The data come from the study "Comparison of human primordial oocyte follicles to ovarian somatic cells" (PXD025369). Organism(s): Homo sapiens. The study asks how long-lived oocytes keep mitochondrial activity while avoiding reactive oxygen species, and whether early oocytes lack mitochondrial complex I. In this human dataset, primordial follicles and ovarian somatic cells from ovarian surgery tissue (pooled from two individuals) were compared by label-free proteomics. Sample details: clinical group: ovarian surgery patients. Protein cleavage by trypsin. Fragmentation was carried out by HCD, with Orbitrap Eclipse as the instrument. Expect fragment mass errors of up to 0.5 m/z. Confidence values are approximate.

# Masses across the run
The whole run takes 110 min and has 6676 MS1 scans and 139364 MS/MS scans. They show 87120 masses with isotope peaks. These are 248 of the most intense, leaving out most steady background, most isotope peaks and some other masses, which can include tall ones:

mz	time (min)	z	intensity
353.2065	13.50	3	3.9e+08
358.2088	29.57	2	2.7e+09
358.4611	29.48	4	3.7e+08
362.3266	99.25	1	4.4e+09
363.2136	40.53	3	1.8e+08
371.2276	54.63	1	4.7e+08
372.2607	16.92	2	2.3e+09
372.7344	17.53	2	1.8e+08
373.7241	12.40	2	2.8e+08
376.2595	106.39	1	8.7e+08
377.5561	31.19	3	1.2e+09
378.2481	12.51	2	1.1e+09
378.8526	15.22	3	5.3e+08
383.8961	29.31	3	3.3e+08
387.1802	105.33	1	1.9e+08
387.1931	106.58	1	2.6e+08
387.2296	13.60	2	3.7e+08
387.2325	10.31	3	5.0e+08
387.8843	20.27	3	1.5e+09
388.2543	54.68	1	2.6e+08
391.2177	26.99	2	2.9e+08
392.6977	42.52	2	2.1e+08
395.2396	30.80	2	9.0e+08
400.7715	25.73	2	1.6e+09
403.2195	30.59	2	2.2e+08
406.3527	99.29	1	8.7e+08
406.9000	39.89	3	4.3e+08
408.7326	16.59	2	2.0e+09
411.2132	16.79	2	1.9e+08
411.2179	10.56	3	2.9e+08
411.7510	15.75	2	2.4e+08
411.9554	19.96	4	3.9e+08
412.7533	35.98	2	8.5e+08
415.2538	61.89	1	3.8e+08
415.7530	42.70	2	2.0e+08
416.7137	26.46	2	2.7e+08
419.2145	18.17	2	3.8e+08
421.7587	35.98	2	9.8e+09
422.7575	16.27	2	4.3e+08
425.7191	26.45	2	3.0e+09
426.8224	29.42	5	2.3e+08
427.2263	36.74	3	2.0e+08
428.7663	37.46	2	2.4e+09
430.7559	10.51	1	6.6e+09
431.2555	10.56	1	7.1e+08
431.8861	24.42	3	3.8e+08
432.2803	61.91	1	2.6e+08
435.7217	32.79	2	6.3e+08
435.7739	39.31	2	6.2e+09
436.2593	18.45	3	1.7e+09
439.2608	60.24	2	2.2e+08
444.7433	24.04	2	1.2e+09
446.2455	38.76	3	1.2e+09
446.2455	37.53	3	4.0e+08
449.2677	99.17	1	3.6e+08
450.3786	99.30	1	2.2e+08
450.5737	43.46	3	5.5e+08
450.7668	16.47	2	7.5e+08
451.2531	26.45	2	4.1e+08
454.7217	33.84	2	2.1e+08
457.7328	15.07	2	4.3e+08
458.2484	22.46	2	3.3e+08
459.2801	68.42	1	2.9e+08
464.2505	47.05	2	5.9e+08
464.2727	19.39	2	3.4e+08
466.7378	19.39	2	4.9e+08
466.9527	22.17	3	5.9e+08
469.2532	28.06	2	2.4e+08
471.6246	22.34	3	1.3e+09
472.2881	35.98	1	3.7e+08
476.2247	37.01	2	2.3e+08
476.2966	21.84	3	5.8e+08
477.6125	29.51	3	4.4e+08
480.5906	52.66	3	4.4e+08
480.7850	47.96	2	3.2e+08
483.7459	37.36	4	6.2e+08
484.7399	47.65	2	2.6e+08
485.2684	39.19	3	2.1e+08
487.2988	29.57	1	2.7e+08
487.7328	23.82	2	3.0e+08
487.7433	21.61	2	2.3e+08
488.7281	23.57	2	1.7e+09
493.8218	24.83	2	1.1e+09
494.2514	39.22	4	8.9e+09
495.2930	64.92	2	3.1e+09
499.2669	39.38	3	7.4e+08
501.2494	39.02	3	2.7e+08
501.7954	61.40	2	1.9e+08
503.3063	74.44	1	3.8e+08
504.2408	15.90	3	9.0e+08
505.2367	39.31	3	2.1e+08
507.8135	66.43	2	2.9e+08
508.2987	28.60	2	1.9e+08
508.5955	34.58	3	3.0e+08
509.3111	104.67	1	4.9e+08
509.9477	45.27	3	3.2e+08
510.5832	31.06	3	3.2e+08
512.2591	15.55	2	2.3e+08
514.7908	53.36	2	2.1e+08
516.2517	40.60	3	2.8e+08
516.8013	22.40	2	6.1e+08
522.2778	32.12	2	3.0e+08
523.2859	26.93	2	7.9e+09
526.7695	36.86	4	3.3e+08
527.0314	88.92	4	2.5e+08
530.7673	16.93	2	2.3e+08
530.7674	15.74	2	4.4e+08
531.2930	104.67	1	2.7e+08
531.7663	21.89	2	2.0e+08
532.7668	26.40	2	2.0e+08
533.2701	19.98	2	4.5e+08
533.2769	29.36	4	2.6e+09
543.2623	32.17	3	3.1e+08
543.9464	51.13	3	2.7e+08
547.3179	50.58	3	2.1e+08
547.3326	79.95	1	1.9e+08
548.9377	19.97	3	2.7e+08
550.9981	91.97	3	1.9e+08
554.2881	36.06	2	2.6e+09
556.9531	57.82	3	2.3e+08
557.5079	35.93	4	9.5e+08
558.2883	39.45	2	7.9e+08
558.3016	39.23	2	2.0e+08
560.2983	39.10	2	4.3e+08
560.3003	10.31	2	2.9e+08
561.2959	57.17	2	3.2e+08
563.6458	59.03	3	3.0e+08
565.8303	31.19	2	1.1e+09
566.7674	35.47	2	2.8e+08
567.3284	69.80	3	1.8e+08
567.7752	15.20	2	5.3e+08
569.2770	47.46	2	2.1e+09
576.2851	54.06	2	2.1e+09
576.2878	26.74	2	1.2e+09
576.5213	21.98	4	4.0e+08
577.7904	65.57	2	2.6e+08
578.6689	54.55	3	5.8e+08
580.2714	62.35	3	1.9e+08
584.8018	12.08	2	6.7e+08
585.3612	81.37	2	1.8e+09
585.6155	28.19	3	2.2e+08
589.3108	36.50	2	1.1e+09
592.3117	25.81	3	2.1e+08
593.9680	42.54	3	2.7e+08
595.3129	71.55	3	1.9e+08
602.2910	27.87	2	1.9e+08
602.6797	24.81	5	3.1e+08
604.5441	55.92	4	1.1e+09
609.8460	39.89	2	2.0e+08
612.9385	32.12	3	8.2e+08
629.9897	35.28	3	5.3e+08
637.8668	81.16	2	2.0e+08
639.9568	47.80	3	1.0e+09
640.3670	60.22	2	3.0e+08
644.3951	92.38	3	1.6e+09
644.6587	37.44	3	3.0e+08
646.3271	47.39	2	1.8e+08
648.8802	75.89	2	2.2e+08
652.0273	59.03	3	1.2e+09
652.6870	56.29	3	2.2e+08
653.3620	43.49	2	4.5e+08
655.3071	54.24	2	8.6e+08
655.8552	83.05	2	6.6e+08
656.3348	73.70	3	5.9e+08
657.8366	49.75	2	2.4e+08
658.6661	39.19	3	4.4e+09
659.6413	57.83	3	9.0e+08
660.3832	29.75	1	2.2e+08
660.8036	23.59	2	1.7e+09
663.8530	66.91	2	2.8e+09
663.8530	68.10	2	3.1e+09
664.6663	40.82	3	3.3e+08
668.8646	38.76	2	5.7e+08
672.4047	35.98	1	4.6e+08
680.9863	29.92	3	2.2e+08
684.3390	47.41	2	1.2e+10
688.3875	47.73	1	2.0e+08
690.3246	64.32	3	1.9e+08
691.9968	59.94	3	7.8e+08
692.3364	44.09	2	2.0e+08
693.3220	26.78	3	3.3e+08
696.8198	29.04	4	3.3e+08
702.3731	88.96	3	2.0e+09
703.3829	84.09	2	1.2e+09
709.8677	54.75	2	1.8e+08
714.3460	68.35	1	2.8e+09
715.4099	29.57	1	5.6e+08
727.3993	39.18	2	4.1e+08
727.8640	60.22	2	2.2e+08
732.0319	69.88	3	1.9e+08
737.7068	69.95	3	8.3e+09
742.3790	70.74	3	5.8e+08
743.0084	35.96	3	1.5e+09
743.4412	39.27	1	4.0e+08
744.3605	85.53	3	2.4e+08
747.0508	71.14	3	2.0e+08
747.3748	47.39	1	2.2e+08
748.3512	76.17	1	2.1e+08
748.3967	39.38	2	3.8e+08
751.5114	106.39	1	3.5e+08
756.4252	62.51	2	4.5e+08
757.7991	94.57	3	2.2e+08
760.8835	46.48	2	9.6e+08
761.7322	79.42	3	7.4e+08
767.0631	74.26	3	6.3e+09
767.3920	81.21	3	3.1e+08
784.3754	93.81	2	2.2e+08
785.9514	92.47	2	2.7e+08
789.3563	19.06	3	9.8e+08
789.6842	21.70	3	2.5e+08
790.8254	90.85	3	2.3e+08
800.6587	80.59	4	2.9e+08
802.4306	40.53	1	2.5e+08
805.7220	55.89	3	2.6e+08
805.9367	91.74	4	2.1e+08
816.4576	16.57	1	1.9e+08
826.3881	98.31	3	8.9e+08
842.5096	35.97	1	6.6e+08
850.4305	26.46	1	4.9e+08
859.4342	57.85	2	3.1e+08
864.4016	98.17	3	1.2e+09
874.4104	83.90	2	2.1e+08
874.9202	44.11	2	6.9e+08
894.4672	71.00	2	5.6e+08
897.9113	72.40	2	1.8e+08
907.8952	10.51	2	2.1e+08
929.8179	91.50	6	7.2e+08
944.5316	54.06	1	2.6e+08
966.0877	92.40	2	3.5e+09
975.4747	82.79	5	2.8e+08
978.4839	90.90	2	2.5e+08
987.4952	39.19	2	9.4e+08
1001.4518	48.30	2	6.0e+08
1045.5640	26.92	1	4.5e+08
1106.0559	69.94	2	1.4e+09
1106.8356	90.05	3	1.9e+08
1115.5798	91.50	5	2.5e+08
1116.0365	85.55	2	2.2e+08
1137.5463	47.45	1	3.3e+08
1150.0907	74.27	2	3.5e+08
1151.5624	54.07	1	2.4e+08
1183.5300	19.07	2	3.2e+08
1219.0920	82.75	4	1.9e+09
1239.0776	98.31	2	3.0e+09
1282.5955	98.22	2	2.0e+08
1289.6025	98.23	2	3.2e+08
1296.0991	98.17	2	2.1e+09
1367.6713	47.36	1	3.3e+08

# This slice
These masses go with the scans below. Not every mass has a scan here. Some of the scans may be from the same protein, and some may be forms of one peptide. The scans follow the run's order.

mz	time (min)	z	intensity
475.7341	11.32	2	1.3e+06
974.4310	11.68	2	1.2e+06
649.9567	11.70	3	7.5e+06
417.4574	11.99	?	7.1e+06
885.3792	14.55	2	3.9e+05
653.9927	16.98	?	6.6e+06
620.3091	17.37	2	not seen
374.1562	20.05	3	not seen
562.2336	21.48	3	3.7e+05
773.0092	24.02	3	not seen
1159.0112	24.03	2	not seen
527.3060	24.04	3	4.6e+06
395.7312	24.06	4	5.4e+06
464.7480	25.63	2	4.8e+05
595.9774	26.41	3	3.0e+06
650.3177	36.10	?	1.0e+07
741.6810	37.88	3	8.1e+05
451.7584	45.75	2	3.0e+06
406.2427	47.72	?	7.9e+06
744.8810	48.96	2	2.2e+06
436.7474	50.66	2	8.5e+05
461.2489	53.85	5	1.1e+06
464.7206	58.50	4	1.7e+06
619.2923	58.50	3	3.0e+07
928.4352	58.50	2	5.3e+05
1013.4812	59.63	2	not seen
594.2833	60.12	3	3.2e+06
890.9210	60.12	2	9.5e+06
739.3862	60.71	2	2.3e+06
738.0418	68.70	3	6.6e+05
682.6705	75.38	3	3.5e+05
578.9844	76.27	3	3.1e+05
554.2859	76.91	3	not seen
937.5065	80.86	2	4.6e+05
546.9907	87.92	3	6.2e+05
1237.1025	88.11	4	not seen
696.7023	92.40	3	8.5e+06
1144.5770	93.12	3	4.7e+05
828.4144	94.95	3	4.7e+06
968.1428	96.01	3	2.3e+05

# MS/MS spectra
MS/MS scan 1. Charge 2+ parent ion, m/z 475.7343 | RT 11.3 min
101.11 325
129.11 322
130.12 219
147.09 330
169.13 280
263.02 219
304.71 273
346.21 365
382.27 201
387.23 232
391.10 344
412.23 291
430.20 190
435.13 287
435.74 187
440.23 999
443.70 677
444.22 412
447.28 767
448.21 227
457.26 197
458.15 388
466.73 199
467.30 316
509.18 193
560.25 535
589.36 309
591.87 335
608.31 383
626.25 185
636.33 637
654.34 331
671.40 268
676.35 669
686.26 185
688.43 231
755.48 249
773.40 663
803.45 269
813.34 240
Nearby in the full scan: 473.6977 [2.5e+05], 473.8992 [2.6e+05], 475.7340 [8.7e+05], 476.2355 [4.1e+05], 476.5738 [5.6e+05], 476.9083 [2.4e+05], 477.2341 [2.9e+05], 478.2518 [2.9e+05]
Interpretation: M[+15.9949]DQITAQK (confident)
Annotation: 129.11 y1-H2O, 147.09 y1, 263.02 b2, 346.21 y3, 391.10 b3, 430.20 y4-NH3, 447.28 y4, 448.21 y4 13C, 466.73 p-H2O++, 560.25 y5, 671.40 y6-NH3, 676.35 b6, 688.43 y6, 803.45 y7

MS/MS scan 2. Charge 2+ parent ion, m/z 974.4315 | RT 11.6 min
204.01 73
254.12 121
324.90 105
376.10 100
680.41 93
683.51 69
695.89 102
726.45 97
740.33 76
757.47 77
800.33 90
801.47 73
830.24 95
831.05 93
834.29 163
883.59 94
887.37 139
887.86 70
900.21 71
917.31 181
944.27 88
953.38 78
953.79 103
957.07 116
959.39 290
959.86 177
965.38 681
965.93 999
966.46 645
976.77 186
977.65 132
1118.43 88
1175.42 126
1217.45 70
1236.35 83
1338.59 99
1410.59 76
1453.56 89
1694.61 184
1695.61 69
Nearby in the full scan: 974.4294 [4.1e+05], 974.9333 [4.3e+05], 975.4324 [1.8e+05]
Interpretation: PRNQGGYGGSSSSSSYGSGR (probable)
Annotation: 254.12 b2, 376.10 y4, 800.33 y8, 830.24 b8, 887.37 y9 or b9, 887.86 b19++, 965.38 p-H2O++, 1118.43 y12, 1175.42 y13, 1217.45 b13-H2O, 1338.59 y14, 1694.61 y18, 1695.61 y18 13C

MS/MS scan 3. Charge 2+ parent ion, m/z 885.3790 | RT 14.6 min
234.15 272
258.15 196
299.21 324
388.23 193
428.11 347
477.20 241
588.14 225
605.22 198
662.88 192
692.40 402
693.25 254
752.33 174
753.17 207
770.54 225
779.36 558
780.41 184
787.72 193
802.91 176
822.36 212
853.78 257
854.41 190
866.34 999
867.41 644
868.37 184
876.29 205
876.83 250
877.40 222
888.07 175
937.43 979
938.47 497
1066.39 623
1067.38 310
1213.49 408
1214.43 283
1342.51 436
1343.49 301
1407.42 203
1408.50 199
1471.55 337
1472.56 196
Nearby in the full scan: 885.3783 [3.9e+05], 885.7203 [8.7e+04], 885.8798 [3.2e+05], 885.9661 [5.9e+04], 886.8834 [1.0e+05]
Interpretation: IGQEEM[+15.9949]EASSSQDQSK (confident)
Annotation: 234.15 y2, 299.21 b3, 428.11 b4, 477.20 y4, 605.22 y5, 662.88 y12-H2O++, 692.40 y6, 779.36 y7, 780.41 y7 13C, 866.34 y8, 867.41 y8 13C, 876.29 p-H2O++, 937.43 y9, 938.47 y9 13C, 1066.39 y10, 1067.38 y10 13C, 1213.49 y11, 1214.43 y11 13C, 1342.51 y12, 1343.49 y12 13C, 1471.55 y13, 1472.56 y13 13C

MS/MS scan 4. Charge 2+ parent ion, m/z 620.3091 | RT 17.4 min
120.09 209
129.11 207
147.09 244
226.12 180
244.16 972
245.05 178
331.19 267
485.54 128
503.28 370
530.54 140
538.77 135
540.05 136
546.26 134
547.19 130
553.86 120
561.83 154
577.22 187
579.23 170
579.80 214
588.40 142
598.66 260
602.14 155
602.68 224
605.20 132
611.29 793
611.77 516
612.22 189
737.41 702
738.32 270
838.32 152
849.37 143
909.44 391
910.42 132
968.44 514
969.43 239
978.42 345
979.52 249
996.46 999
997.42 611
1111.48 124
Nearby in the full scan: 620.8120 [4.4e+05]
Interpretation: FFRNGDTASPK (confident)
Annotation: 129.11 y1-H2O, 147.09 y1, 226.12 y2-H2O, 244.16 y2, 331.19 y3, 503.28 y5, 605.20 b5-NH3, 611.29 p-H2O++, 737.41 b6, 738.32 b6 13C, 838.32 b7, 909.44 b8, 910.42 b8 13C, 978.42 b9-H2O, 979.52 b9-H2O 13C, 996.46 b9, 997.42 b9 13C

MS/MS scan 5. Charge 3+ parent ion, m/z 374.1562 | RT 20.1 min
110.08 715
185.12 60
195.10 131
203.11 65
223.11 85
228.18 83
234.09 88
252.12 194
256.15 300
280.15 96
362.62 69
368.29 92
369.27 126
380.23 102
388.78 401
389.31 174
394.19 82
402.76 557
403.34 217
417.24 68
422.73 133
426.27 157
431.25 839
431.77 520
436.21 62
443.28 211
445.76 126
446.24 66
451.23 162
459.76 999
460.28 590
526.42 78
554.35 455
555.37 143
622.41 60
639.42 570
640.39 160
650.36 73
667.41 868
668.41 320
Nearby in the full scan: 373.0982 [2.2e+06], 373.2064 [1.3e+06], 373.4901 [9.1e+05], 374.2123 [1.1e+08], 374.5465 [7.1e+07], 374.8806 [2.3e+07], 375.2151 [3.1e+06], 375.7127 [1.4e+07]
Interpretation: unassigned

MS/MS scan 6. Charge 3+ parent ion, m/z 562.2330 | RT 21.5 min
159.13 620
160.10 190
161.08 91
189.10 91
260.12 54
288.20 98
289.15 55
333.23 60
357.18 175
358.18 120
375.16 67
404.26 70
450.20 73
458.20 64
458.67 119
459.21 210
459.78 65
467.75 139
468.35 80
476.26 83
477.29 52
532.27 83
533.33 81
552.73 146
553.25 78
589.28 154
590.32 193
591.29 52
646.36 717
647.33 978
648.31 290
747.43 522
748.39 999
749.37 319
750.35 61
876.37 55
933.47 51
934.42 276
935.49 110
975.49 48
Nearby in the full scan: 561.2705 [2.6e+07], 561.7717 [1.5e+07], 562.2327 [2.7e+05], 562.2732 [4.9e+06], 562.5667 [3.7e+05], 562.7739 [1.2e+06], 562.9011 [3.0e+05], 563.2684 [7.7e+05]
Interpretation: [+42.0106]-M[+15.9949]EDDEEETTASTLR (probable)
Annotation: 288.20 y2, 375.16 y7++, 458.20 y4-H2O, 459.21 y4-NH3, 476.26 y4, 748.39 y13++

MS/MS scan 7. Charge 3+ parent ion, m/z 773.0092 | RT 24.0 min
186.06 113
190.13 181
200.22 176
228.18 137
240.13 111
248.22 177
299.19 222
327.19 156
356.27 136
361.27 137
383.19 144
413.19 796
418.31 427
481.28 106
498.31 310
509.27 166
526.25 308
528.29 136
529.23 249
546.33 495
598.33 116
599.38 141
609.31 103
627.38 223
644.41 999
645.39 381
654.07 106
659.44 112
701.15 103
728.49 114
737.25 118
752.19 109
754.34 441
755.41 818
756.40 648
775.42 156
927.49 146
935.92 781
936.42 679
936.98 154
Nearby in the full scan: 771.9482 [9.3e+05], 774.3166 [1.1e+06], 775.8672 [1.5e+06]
Interpretation: [+42.0106]-M[+15.9949]EQPGAAASGAGGGSEEPGGGRSNK (possible)
Annotation: 190.13 b1, 644.41 b15++, 752.19 y17++, 935.92 y22++

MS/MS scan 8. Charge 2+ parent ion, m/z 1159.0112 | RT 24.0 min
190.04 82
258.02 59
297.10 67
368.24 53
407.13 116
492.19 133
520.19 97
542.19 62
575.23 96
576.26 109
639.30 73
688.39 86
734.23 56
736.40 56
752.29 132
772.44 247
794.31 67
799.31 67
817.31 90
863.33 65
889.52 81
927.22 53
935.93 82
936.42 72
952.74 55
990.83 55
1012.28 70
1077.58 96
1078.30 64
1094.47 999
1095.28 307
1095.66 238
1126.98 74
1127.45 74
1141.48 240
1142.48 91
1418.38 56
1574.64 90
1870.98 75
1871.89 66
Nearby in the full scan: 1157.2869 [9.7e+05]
Interpretation: [+42.0106]-M[+15.9949]EQPGAAASGAGGGSEEPGGGRSNK (possible)
Annotation: 190.04 b1, 752.29 y17++, 772.44 y8, 927.22 y22-H2O++, 935.93 y22++, 1012.28 b11-NH3, 1574.64 y18, 1870.98 y22, 1871.89 y22 13C

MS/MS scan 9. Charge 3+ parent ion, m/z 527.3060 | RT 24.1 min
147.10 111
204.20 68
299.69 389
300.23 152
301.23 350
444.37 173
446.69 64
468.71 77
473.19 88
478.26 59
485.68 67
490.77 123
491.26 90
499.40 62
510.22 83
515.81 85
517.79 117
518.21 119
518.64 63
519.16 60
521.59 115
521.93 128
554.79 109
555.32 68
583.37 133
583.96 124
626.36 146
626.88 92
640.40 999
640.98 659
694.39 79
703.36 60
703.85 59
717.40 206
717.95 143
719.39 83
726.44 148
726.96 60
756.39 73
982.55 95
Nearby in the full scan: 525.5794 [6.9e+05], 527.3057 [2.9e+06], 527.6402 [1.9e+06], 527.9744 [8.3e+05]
Interpretation: LRRGDIIGVQGNPGK (confident)
Annotation: 147.10 y1, 204.20 y2, 299.69 b5++, 301.23 y3, 490.77 b9++, 521.59 p-H2O+++, 554.79 b10++, 583.37 b11++ or y6-NH3, 640.40 b12++, 694.39 b6-NH3, 717.40 b14++, 756.39 y8, 982.55 y10

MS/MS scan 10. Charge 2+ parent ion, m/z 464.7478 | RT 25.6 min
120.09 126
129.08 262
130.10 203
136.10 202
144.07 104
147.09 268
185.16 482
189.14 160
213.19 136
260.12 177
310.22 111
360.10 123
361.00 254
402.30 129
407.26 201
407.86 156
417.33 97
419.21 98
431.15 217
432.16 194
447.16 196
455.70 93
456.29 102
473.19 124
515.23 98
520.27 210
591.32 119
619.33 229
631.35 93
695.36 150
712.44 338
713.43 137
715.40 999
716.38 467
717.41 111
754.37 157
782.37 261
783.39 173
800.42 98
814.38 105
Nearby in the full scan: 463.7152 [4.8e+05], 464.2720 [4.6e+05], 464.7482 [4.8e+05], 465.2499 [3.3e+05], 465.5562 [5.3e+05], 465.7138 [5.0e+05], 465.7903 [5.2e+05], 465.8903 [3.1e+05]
Interpretation: DTFRVYK (confident)
Annotation: 120.09 Imm-F, 129.08 y1-H2O, 136.10 Imm-Y, 147.09 y1, 189.14 a2, 310.22 y2, 407.26 y6++, 455.70 p-H2O++, 520.27 b4, 591.32 a5, 619.33 b5, 695.36 y5-NH3, 712.44 y5, 713.43 y5 13C, 754.37 a6, 782.37 b6

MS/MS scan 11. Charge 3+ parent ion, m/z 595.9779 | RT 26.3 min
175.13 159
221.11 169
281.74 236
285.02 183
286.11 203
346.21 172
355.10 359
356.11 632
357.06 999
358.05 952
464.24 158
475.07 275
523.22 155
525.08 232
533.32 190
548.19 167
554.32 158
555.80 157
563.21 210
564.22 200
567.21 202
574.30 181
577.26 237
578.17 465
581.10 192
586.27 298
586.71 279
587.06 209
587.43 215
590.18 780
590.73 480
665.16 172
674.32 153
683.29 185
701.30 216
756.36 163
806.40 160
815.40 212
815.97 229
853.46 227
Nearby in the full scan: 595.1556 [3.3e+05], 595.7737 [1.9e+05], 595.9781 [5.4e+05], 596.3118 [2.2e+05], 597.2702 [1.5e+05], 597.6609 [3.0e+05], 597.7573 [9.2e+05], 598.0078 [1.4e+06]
Interpretation: RVEGPGSLGLEESGSRR (confident)
Annotation: 175.13 y1, 281.74 y5++, 346.21 y6++, 357.06 a3, 548.19 b11++, 578.17 b6-H2O, 590.18 p-H2O+++, 674.32 y6-NH3, 683.29 b7, 701.30 y14++, 806.40 b16++ or y16-H2O++, 815.40 y16++, 853.46 b9

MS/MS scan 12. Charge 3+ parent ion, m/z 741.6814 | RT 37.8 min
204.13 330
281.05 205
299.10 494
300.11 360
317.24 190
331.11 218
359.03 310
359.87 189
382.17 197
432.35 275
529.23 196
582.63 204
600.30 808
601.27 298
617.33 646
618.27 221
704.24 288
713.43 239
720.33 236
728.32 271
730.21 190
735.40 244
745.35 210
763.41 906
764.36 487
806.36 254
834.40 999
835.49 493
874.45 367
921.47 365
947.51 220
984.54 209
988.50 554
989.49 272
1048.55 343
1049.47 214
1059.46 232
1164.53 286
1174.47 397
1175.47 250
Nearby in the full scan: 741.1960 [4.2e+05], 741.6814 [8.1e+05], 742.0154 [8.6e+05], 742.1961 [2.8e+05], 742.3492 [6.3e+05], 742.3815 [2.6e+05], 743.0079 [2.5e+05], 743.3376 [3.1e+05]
Interpretation: RDSLGAYASQDANEQGQDLGK (confident)
Annotation: 204.13 y2, 317.24 y3, 331.11 a3, 359.03 b3, 382.17 b7++, 432.35 y4, 529.23 b5, 582.63 b11++, 600.30 b6, 601.27 b6 13C, 617.33 y6, 728.32 y7-NH3, 735.40 a7, 745.35 y7, 763.41 b7, 764.36 b7 13C, 834.40 b8, 835.49 b8 13C, 874.45 y8, 921.47 b9, 988.50 y9, 989.49 y9 13C, 1059.46 y10, 1164.53 b11, 1174.47 y11, 1175.47 y11 13C

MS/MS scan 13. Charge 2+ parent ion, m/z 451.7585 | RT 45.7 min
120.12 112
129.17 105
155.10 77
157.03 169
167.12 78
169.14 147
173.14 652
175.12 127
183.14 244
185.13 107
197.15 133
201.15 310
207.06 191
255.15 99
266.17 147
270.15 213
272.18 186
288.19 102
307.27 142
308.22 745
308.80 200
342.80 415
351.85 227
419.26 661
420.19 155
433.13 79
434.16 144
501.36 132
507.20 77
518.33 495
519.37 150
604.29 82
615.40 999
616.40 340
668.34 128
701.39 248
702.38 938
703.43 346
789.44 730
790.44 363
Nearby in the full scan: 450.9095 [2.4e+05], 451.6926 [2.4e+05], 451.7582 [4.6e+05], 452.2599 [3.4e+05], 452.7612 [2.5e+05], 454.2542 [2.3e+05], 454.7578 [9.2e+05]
Interpretation: LSSPVFPR (confident)
Annotation: 120.12 Imm-F, 157.03 y1-H2O, 173.14 a2, 175.12 y1, 183.14 b2-H2O, 201.15 b2, 255.15 y2-NH3, 270.15 b3-H2O, 272.18 y2, 288.19 b3, 308.22 y5++, 351.85 y6++, 419.26 y3, 420.19 y3 13C, 518.33 y4, 519.37 y4 13C, 615.40 y5, 616.40 y5 13C, 702.38 y6, 703.43 y6 13C, 789.44 y7, 790.44 y7 13C

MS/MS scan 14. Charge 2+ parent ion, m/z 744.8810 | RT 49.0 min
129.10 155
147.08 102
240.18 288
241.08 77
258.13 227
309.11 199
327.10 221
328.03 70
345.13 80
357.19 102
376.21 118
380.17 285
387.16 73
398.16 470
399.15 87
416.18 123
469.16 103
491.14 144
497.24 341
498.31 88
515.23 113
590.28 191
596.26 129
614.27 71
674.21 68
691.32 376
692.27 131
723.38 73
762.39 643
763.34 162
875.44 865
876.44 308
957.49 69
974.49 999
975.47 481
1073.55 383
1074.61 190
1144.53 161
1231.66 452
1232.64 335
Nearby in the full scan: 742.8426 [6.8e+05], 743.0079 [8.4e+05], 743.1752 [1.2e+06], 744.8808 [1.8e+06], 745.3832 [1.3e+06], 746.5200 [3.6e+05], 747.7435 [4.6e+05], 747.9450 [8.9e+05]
Interpretation: EQSAVVLATVDNDK (confident)
Annotation: 129.10 y1-H2O, 147.08 y1, 240.18 b2-H2O, 258.13 b2, 327.10 b3-H2O, 345.13 b3, 376.21 y3, 398.16 b4-H2O, 416.18 b4, 491.14 y4, 497.24 b5-H2O, 515.23 b5, 590.28 y5, 596.26 b6-H2O, 614.27 b6, 674.21 y6-NH3, 691.32 y6, 692.27 y6 13C, 762.39 y7, 763.34 y7 13C, 875.44 y8, 876.44 y8 13C, 957.49 y9-NH3, 974.49 y9, 975.47 y9 13C, 1073.55 y10, 1074.61 y10 13C, 1144.53 y11, 1231.66 y12, 1232.64 y12 13C

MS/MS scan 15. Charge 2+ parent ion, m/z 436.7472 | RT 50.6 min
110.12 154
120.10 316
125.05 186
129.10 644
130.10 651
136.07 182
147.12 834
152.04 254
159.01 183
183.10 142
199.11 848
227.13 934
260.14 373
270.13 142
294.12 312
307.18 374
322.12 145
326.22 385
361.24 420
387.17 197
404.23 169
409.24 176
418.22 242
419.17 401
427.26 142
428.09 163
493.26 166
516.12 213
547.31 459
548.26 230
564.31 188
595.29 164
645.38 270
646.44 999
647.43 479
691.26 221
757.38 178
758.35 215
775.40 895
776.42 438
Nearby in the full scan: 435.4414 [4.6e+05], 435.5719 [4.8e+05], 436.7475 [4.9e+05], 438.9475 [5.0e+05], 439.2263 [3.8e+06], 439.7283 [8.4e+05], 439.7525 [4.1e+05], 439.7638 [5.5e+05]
Interpretation: PEVWTLK (confident)
Annotation: 129.10 y1-H2O, 147.12 y1, 159.01 Imm-W, 199.11 a2, 227.13 b2, 260.14 y2, 326.22 b3, 361.24 y3, 547.31 y4, 595.29 b5-H2O, 646.44 y5, 647.43 y5 13C, 757.38 y6-H2O, 775.40 y6, 776.42 y6 13C

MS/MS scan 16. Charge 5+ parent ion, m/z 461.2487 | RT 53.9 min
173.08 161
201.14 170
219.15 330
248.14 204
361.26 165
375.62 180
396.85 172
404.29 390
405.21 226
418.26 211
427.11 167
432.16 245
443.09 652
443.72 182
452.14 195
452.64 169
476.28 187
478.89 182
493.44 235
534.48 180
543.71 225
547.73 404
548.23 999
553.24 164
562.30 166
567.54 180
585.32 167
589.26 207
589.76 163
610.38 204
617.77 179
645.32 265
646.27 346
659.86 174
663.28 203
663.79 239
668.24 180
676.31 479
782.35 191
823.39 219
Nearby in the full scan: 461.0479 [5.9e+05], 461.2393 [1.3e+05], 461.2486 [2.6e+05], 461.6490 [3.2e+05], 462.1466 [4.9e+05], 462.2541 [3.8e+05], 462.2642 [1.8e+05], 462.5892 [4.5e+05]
Interpretation: LAEQHRQIEETLAHFHLTK via the M+1 peak (confident)
Annotation: 248.14 y2, 361.26 y3, 432.16 b7++, 534.48 y9++, 553.24 b9++ or b14+++, 562.30 b5-NH3, 617.77 b10++, 645.32 y5, 663.28 y11++, 668.24 b11++, 782.35 y6

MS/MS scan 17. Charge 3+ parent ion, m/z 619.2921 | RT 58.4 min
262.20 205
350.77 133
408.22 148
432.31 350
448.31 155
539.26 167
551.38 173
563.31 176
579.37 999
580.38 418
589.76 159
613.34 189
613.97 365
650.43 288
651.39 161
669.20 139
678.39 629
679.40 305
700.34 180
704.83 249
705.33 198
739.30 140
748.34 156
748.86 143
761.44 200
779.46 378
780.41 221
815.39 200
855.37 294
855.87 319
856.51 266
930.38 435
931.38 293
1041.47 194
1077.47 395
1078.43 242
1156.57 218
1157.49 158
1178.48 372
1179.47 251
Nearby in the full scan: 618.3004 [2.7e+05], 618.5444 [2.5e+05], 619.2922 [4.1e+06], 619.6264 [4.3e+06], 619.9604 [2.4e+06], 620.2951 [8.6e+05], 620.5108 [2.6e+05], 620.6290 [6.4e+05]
Interpretation: RGFAFVTFDDHDSVDK (confident)
Annotation: 262.20 y2, 350.77 y6++, 408.22 y7++, 432.31 b4, 448.31 y4, 539.26 y9++, 551.38 a5, 563.31 y5, 579.37 b5, 580.38 b5 13C, 589.76 y10++, 613.34 p-H2O+++, 650.43 a6, 678.39 b6, 679.40 b6 13C, 700.34 y6, 704.83 b12++, 739.30 b13-H2O++ or y13-H2O++, 748.34 y13++ or b13++, 761.44 b7-H2O, 779.46 b7, 780.41 b7 13C, 815.39 y7, 855.87 b15++, 930.38 y8, 931.38 y8 13C, 1041.47 b9, 1077.47 y9, 1078.43 y9 13C, 1156.57 b10, 1157.49 b10 13C, 1178.48 y10, 1179.47 y10 13C

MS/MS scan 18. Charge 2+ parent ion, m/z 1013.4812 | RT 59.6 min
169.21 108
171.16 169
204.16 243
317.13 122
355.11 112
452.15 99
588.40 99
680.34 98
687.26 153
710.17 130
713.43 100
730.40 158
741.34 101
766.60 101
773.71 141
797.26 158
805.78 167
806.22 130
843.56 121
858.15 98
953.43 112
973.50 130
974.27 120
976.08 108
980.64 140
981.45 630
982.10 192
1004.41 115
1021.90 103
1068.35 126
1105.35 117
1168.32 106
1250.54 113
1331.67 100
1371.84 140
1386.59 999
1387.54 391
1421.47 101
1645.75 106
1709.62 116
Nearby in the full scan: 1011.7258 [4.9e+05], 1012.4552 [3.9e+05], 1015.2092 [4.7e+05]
Interpretation: SRSNVDM[+15.9949]DFEVENAVLGK (probable)
Annotation: 204.16 y2, 317.13 y3, 713.43 b12++ or y7-NH3, 730.40 y7, 805.78 b14++, 806.22 b7, 1004.41 p-H2O++, 1068.35 b9, 1709.62 b15

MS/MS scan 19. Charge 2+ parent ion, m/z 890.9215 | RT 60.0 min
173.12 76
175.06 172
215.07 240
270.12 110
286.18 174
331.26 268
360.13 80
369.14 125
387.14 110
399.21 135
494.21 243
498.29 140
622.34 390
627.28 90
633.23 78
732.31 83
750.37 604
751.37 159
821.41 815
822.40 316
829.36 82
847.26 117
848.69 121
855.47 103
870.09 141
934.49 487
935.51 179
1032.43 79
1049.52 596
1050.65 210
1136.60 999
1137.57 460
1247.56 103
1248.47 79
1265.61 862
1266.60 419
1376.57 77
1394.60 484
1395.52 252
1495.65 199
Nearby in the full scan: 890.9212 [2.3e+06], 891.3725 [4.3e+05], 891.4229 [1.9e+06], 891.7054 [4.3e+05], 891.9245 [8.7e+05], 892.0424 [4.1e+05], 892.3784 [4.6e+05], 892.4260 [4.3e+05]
Interpretation: VDATEESDLAQQYGVR (confident)
Annotation: 175.06 y1, 215.07 b2, 286.18 b3, 331.26 y3, 369.14 b4-H2O, 387.14 b4, 494.21 y4, 498.29 b5-H2O, 622.34 y5, 627.28 b6-H2O, 633.23 y11++, 732.31 b7, 750.37 y6, 751.37 y6 13C, 821.41 y7, 822.40 y7 13C, 829.36 b8-H2O, 847.26 b8, 934.49 y8, 935.51 y8 13C, 1032.43 y9-NH3, 1049.52 y9, 1050.65 y9 13C, 1136.60 y10, 1137.57 y10 13C, 1247.56 y11-H2O, 1248.47 y11-H2O 13C, 1265.61 y11, 1266.60 y11 13C, 1376.57 y12-H2O, 1394.60 y12, 1395.52 y12 13C, 1495.65 y13

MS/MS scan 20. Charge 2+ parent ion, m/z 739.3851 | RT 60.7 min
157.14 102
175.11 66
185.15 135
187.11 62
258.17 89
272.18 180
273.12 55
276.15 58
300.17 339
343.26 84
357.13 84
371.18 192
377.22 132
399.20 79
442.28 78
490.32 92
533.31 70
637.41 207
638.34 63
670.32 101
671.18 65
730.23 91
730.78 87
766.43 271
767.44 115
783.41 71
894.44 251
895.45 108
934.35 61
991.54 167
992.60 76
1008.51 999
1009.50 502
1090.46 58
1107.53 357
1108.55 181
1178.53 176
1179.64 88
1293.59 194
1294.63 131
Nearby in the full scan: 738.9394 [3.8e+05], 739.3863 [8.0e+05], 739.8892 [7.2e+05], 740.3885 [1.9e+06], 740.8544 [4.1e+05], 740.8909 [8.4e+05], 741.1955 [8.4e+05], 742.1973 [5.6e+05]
Interpretation: LADAVNQEFLTTR (confident)
Annotation: 157.14 a2 or y1-H2O, 175.11 y1, 185.15 b2, 258.17 y2-H2O, 272.18 a3, 276.15 y2, 300.17 b3, 343.26 a4, 371.18 b4, 377.22 y3, 442.28 a5, 490.32 y4, 637.41 y5, 730.23 p-H2O++, 766.43 y6, 767.44 y6 13C, 894.44 y7, 895.45 y7 13C, 991.54 y8-NH3, 992.60 y8-NH3 13C, 1008.51 y8, 1009.50 y8 13C, 1090.46 y9-NH3, 1107.53 y9, 1108.55 y9 13C, 1178.53 y10, 1179.64 y10 13C, 1293.59 y11, 1294.63 y11 13C

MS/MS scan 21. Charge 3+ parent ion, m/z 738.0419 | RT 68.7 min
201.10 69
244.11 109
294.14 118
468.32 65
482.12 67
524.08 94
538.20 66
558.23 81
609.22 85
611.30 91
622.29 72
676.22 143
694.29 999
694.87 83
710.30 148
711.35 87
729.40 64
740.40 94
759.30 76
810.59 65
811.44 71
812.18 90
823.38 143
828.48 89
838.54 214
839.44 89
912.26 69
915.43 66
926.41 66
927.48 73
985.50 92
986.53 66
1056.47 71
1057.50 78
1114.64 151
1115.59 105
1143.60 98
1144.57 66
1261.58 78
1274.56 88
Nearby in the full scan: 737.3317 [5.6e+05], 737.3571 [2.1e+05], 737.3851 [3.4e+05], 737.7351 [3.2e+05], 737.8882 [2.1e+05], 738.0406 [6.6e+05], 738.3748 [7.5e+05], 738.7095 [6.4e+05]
Interpretation: IRQNVQVFEFQLTAEDM[+15.9949]K (confident)
Annotation: 294.14 y2, 538.20 y4, 558.23 b9++, 609.22 y5, 611.30 b5, 622.29 b10-H2O++, 694.29 y17-H2O+++, 710.30 y6, 711.35 y6 13C, 810.59 a7, 823.38 y7, 838.54 b7, 839.44 b7 13C, 985.50 b8, 986.53 b8 13C, 1114.64 b9, 1115.59 b9 13C, 1261.58 b10

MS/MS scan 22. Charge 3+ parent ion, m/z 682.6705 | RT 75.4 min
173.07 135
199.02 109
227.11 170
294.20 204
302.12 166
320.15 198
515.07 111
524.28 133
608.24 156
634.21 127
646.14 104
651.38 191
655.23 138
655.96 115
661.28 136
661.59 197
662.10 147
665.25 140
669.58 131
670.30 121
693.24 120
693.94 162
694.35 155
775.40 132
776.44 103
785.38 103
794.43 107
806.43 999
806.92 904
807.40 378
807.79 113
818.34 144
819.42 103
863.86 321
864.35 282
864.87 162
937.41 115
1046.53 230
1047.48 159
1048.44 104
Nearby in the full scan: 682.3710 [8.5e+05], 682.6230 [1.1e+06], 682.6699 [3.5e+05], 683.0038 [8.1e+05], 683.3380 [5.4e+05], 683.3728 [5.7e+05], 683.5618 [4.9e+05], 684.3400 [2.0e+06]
Interpretation: DGM[+15.9949]DPEGLLRQPEAGGIFK (probable)
Annotation: 173.07 b2, 294.20 y2, 302.12 b3-H2O, 320.15 b3, 608.24 y11++, 655.96 y12-H2O++, 661.28 b6, 665.25 y12++, 806.43 y15++, 818.34 y8, 863.86 y16++, 937.41 y17++

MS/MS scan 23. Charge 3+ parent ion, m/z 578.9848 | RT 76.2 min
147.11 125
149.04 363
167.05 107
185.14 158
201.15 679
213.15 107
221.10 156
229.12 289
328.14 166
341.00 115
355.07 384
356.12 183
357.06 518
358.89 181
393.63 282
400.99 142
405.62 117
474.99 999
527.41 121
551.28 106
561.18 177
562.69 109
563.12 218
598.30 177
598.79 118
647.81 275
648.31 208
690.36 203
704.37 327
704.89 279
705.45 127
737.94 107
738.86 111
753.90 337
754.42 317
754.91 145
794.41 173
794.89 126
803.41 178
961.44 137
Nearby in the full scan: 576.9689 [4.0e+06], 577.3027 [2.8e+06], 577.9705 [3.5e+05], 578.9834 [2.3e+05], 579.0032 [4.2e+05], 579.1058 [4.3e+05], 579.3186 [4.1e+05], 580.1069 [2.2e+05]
Interpretation: DIVLVAYSALGSQRDK (confident)
Annotation: 147.11 y1, 201.15 a2, 229.12 b2, 328.14 b3, 563.12 y10++, 598.30 y11++, 647.81 y12++, 690.36 y6, 704.37 y13++, 753.90 y14++, 794.89 b15++, 803.41 y7, 961.44 y9

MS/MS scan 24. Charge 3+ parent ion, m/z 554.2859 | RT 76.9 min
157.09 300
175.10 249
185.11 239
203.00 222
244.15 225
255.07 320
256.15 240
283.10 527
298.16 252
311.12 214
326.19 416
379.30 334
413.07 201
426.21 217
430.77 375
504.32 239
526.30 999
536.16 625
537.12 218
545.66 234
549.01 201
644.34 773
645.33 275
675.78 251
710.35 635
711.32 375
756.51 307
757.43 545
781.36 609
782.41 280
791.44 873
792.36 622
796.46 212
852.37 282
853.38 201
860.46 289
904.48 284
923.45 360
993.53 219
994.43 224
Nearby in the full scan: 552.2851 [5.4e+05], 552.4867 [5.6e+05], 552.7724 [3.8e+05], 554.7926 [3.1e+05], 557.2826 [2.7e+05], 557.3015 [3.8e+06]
Interpretation: YFEVDFPM[+15.9949]IVTRK (possible)
Annotation: 283.10 a2, 311.12 b2, 430.77 y7++, 504.32 y8++, 675.78 y11++, 860.46 y7

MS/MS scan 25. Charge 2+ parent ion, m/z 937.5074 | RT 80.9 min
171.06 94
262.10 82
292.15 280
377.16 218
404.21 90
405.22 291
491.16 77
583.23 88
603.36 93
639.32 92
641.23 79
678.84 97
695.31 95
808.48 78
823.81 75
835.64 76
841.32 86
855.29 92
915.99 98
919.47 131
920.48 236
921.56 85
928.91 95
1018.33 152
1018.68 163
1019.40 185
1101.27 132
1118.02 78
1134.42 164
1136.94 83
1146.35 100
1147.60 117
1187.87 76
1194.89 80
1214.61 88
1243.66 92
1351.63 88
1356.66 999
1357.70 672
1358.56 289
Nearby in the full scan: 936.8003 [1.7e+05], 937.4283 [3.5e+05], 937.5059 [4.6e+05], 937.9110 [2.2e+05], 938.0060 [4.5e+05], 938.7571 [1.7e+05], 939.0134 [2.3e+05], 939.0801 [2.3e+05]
Interpretation: AGYIIPLQGPGLTTTESR (probable)
Annotation: 262.10 y2, 292.15 b3, 377.16 a4, 405.22 b4, 678.84 y13++, 1018.68 y10, 1146.35 y11, 1356.66 y13, 1357.70 y13 13C

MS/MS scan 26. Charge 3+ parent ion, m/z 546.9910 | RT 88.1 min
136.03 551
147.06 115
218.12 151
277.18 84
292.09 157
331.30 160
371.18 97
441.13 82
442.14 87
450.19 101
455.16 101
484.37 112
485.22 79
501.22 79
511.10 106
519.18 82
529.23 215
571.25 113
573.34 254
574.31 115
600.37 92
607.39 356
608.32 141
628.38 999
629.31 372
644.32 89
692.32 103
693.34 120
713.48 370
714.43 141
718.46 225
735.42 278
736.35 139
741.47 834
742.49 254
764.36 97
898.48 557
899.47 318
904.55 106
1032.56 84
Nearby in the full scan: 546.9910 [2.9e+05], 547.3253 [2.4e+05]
Interpretation: RLTLSGIYQYIIAK (confident)
Annotation: 136.03 Imm-Y, 147.06 y1, 218.12 y2, 331.30 y3, 371.18 b3 or b7++, 450.19 y7++, 484.37 b4, 571.25 b5, 600.37 a6, 607.39 y5, 608.32 y5 13C, 628.38 b6, 629.31 b6 13C, 718.46 y6-NH3, 735.42 y6, 736.35 y6 13C, 741.47 b7, 742.49 b7 13C, 898.48 y7, 899.47 y7 13C, 904.55 b8, 1032.56 b9

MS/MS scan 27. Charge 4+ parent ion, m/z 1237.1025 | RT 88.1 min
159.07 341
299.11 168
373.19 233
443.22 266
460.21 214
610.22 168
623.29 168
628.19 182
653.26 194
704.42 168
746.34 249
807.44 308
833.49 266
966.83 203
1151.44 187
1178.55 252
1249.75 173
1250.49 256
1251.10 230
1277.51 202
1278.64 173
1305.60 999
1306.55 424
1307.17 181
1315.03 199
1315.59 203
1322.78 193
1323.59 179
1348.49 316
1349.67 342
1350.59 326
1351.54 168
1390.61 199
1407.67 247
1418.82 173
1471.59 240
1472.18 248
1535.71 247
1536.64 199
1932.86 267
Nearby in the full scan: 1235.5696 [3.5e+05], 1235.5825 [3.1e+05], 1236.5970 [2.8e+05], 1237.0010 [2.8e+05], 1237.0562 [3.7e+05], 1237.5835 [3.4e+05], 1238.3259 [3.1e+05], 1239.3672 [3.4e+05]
Interpretation: no reliable match

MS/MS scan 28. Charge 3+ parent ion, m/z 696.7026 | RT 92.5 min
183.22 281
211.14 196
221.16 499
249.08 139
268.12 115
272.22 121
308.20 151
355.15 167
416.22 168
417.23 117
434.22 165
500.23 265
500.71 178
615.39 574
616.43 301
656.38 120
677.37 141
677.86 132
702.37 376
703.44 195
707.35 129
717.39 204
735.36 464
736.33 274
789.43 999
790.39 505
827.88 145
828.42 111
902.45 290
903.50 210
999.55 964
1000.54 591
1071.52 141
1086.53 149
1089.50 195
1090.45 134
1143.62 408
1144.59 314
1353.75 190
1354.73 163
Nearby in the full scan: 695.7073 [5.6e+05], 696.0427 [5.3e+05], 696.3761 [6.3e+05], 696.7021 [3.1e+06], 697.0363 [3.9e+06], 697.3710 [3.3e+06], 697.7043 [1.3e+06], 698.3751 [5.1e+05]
Against scan 13, the neutral mass is about 1185.58 Da heavier. Recurring here: scan 13's y2, y5, y5++, y6 and y7.
Interpretation: TFGGAPGFPLGSPLSSPVFPR (confident)
Annotation: 221.16 a2, 249.08 b2, 272.22 y2, 308.20 y5++, 416.22 b5-H2O, 434.22 b5, 500.23 y4-H2O or y9++, 615.39 y5, 616.43 y5 13C, 677.37 y13++, 702.37 y6, 703.44 y6 13C, 707.35 a8, 717.39 b8-H2O, 735.36 b8, 736.33 b8 13C, 789.43 y7, 790.39 y7 13C, 827.88 y16++, 902.45 y8, 903.50 y8 13C, 999.55 y9, 1000.54 y9 13C, 1071.52 b12-H2O, 1086.53 y10, 1089.50 b12, 1090.45 b12 13C, 1143.62 y11, 1144.59 y11 13C, 1353.75 y13, 1354.73 y13 13C

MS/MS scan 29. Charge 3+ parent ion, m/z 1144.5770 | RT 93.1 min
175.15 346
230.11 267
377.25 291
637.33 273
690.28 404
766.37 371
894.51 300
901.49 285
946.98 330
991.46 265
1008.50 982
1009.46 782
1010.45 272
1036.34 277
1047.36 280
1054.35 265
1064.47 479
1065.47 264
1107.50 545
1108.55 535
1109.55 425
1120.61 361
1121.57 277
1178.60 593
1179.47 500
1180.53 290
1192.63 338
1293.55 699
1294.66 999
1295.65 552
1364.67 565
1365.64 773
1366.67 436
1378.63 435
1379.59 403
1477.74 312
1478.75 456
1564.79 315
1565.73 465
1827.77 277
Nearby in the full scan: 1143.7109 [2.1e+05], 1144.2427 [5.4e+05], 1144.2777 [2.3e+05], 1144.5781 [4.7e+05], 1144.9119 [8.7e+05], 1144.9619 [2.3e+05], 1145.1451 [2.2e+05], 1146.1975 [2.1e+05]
Interpretation: LGTTRTPSSYGAGELLDFSLADAVNQEFLTTR via the M+1 peak (confident)
Annotation: 175.15 y1, 377.25 y3, 637.33 y5, 690.28 b14++, 766.37 y6, 894.51 y7, 901.49 b9, 991.46 y8-NH3, 1008.50 y8, 1009.46 y8 13C, 1047.36 b10-NH3, 1064.47 b10, 1065.47 b10 13C, 1107.50 y9, 1178.60 y10, 1179.47 y10 13C, 1192.63 b12, 1293.55 y11, 1364.67 y12, 1378.63 b14, 1379.59 b14 13C, 1477.74 y13, 1564.79 y14

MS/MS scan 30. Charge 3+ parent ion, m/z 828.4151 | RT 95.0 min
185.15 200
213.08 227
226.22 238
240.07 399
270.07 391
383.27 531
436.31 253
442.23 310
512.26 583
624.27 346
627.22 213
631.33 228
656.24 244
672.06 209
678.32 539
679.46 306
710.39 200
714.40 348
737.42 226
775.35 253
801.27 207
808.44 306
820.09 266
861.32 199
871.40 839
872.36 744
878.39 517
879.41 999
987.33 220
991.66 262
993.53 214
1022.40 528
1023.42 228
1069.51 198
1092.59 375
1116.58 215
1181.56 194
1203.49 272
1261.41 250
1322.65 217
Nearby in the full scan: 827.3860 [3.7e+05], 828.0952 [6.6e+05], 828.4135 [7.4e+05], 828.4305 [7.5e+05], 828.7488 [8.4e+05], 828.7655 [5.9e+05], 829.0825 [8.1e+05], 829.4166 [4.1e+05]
Interpretation: no confident match

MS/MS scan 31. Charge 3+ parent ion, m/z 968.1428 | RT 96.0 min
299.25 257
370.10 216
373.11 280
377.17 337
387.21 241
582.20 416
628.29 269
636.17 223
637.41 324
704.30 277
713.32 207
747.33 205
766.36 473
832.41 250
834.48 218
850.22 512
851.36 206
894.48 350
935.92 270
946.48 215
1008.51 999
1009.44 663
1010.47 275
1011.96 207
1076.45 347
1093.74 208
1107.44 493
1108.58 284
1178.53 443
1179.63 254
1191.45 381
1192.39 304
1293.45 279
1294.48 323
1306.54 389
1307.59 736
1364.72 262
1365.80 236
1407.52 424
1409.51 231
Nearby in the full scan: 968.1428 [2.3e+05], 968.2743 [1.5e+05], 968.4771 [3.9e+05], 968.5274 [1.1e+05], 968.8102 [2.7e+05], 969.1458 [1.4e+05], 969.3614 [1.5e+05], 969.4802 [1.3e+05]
Against scan 20, the neutral mass is about 1424.65 Da heavier. Shared peaks include that scan's y3, y5, y6, y7, y8, y9, y10 and y11.
Interpretation: TPSSYGAGELLDFSLADAVNQEFLTTR (confident)
Annotation: 373.11 b4, 377.17 y3, 636.17 a7, 637.41 y5, 704.30 b14-H2O++ or b8-NH3, 713.32 b14++, 766.36 y6, 832.41 b9-H2O, 850.22 b9, 851.36 b9 13C, 894.48 y7, 1008.51 y8, 1009.44 y8 13C, 1076.45 b11, 1107.44 y9, 1108.58 y9 13C, 1178.53 y10, 1179.63 y10 13C, 1191.45 b12, 1192.39 b12 13C, 1293.45 y11, 1364.72 y12 or b26++

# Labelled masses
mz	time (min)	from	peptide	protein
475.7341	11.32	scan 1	M[+15.9949]DQITAQK	SYNPO2
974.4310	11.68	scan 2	PRNQGGYGGSSSSSSYGSGR	HNRNPA1 (or a close relative)
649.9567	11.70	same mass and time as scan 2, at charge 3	PRNQGGYGGSSSSSSYGSGR	HNRNPA1 (or a close relative)
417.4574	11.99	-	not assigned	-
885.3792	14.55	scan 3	IGQEEM[+15.9949]EASSSQDQSK	TNKS1BP1
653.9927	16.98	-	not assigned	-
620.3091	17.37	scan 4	FFRNGDTASPK	P4HB
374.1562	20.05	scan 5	not assigned	-
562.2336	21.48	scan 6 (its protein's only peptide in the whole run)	[+42.0106]-M[+15.9949]EDDEEETTASTLR	CFAP90 (rests on one peptide)
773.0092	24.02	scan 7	[+42.0106]-M[+15.9949]EQPGAAASGAGGGSEEPGGGRSNK (uncertain)	DIAPH2, if the peptide is right
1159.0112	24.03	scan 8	[+42.0106]-M[+15.9949]EQPGAAASGAGGGSEEPGGGRSNK (uncertain)	DIAPH2, if the peptide is right
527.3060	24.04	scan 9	LRRGDIIGVQGNPGK	KARS1
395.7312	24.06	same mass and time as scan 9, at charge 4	LRRGDIIGVQGNPGK	KARS1
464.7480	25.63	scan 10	DTFRVYK	PPME1
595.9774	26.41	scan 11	RVEGPGSLGLEESGSRR	PPP1R8
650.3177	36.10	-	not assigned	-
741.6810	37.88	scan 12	RDSLGAYASQDANEQGQDLGK	TNKS1BP1
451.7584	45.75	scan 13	LSSPVFPR	DES
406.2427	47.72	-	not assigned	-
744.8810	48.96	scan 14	EQSAVVLATVDNDK	RGN
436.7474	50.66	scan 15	PEVWTLK	PSME2
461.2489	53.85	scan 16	LAEQHRQIEETLAHFHLTK via the M+1 peak	HK1
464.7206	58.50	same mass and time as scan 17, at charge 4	RGFAFVTFDDHDSVDK	HNRNPA1 (or a close relative)
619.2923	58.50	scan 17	RGFAFVTFDDHDSVDK	HNRNPA1 (or a close relative)
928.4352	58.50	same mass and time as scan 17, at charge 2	RGFAFVTFDDHDSVDK	HNRNPA1 (or a close relative)
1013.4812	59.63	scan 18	SRSNVDM[+15.9949]DFEVENAVLGK	F13A1
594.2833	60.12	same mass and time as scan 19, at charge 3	VDATEESDLAQQYGVR	P4HB
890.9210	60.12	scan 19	VDATEESDLAQQYGVR	P4HB
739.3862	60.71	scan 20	LADAVNQEFLTTR	DES
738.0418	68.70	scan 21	IRQNVQVFEFQLTAEDM[+15.9949]K	AKR1C3
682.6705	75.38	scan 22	DGM[+15.9949]DPEGLLRQPEAGGIFK	RGN
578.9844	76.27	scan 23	DIVLVAYSALGSQRDK	AKR1C3
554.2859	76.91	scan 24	YFEVDFPM[+15.9949]IVTRK (only a guess)	LCMT1, if the peptide is right
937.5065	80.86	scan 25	AGYIIPLQGPGLTTTESR	GAA
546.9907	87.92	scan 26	RLTLSGIYQYIIAK	FOXL2
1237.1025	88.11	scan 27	not assigned	-
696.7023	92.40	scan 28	TFGGAPGFPLGSPLSSPVFPR	DES
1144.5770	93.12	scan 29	LGTTRTPSSYGAGELLDFSLADAVNQEFLTTR via the M+1 peak	DES
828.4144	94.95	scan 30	not assigned	-
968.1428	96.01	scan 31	TPSSYGAGELLDFSLADAVNQEFLTTR	DES

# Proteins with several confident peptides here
- Scans 2 and 17: 2 peptides of Heterogeneous nuclear ribonucleoprotein A1 (HNRNPA1, P09651). These scans cover residues 146-161 and 351-370 of its 372 residues. Each could also come from a close relative.
- Scans 3 and 12: 2 peptides of 182 kDa tankyrase-1-binding protein (TNKS1BP1, Q9C0C2). These scans cover residues 796-811 and 891-911 of its 1729 residues.
- Scans 4 and 19: 2 peptides of Protein disulfide-isomerase (P4HB, P07237). These scans cover residues 82-97 and 104-114 of its 508 residues.
- Scans 13, 20, 28, 29 and 31: 5 peptides of Desmin (DES, P17661). These scans cover residues 17-37 and 74-105 of its 470 residues.
- Scans 14 and 22: 2 peptides of Regucalcin (RGN, Q15493). These scans cover residues 84-97 and 265-283 of its 299 residues.
- Scans 21 and 23: 2 peptides of Aldo-keto reductase family 1 member C3 (AKR1C3, P42330). These scans cover residues 210-225 and 277-294 of its 323 residues.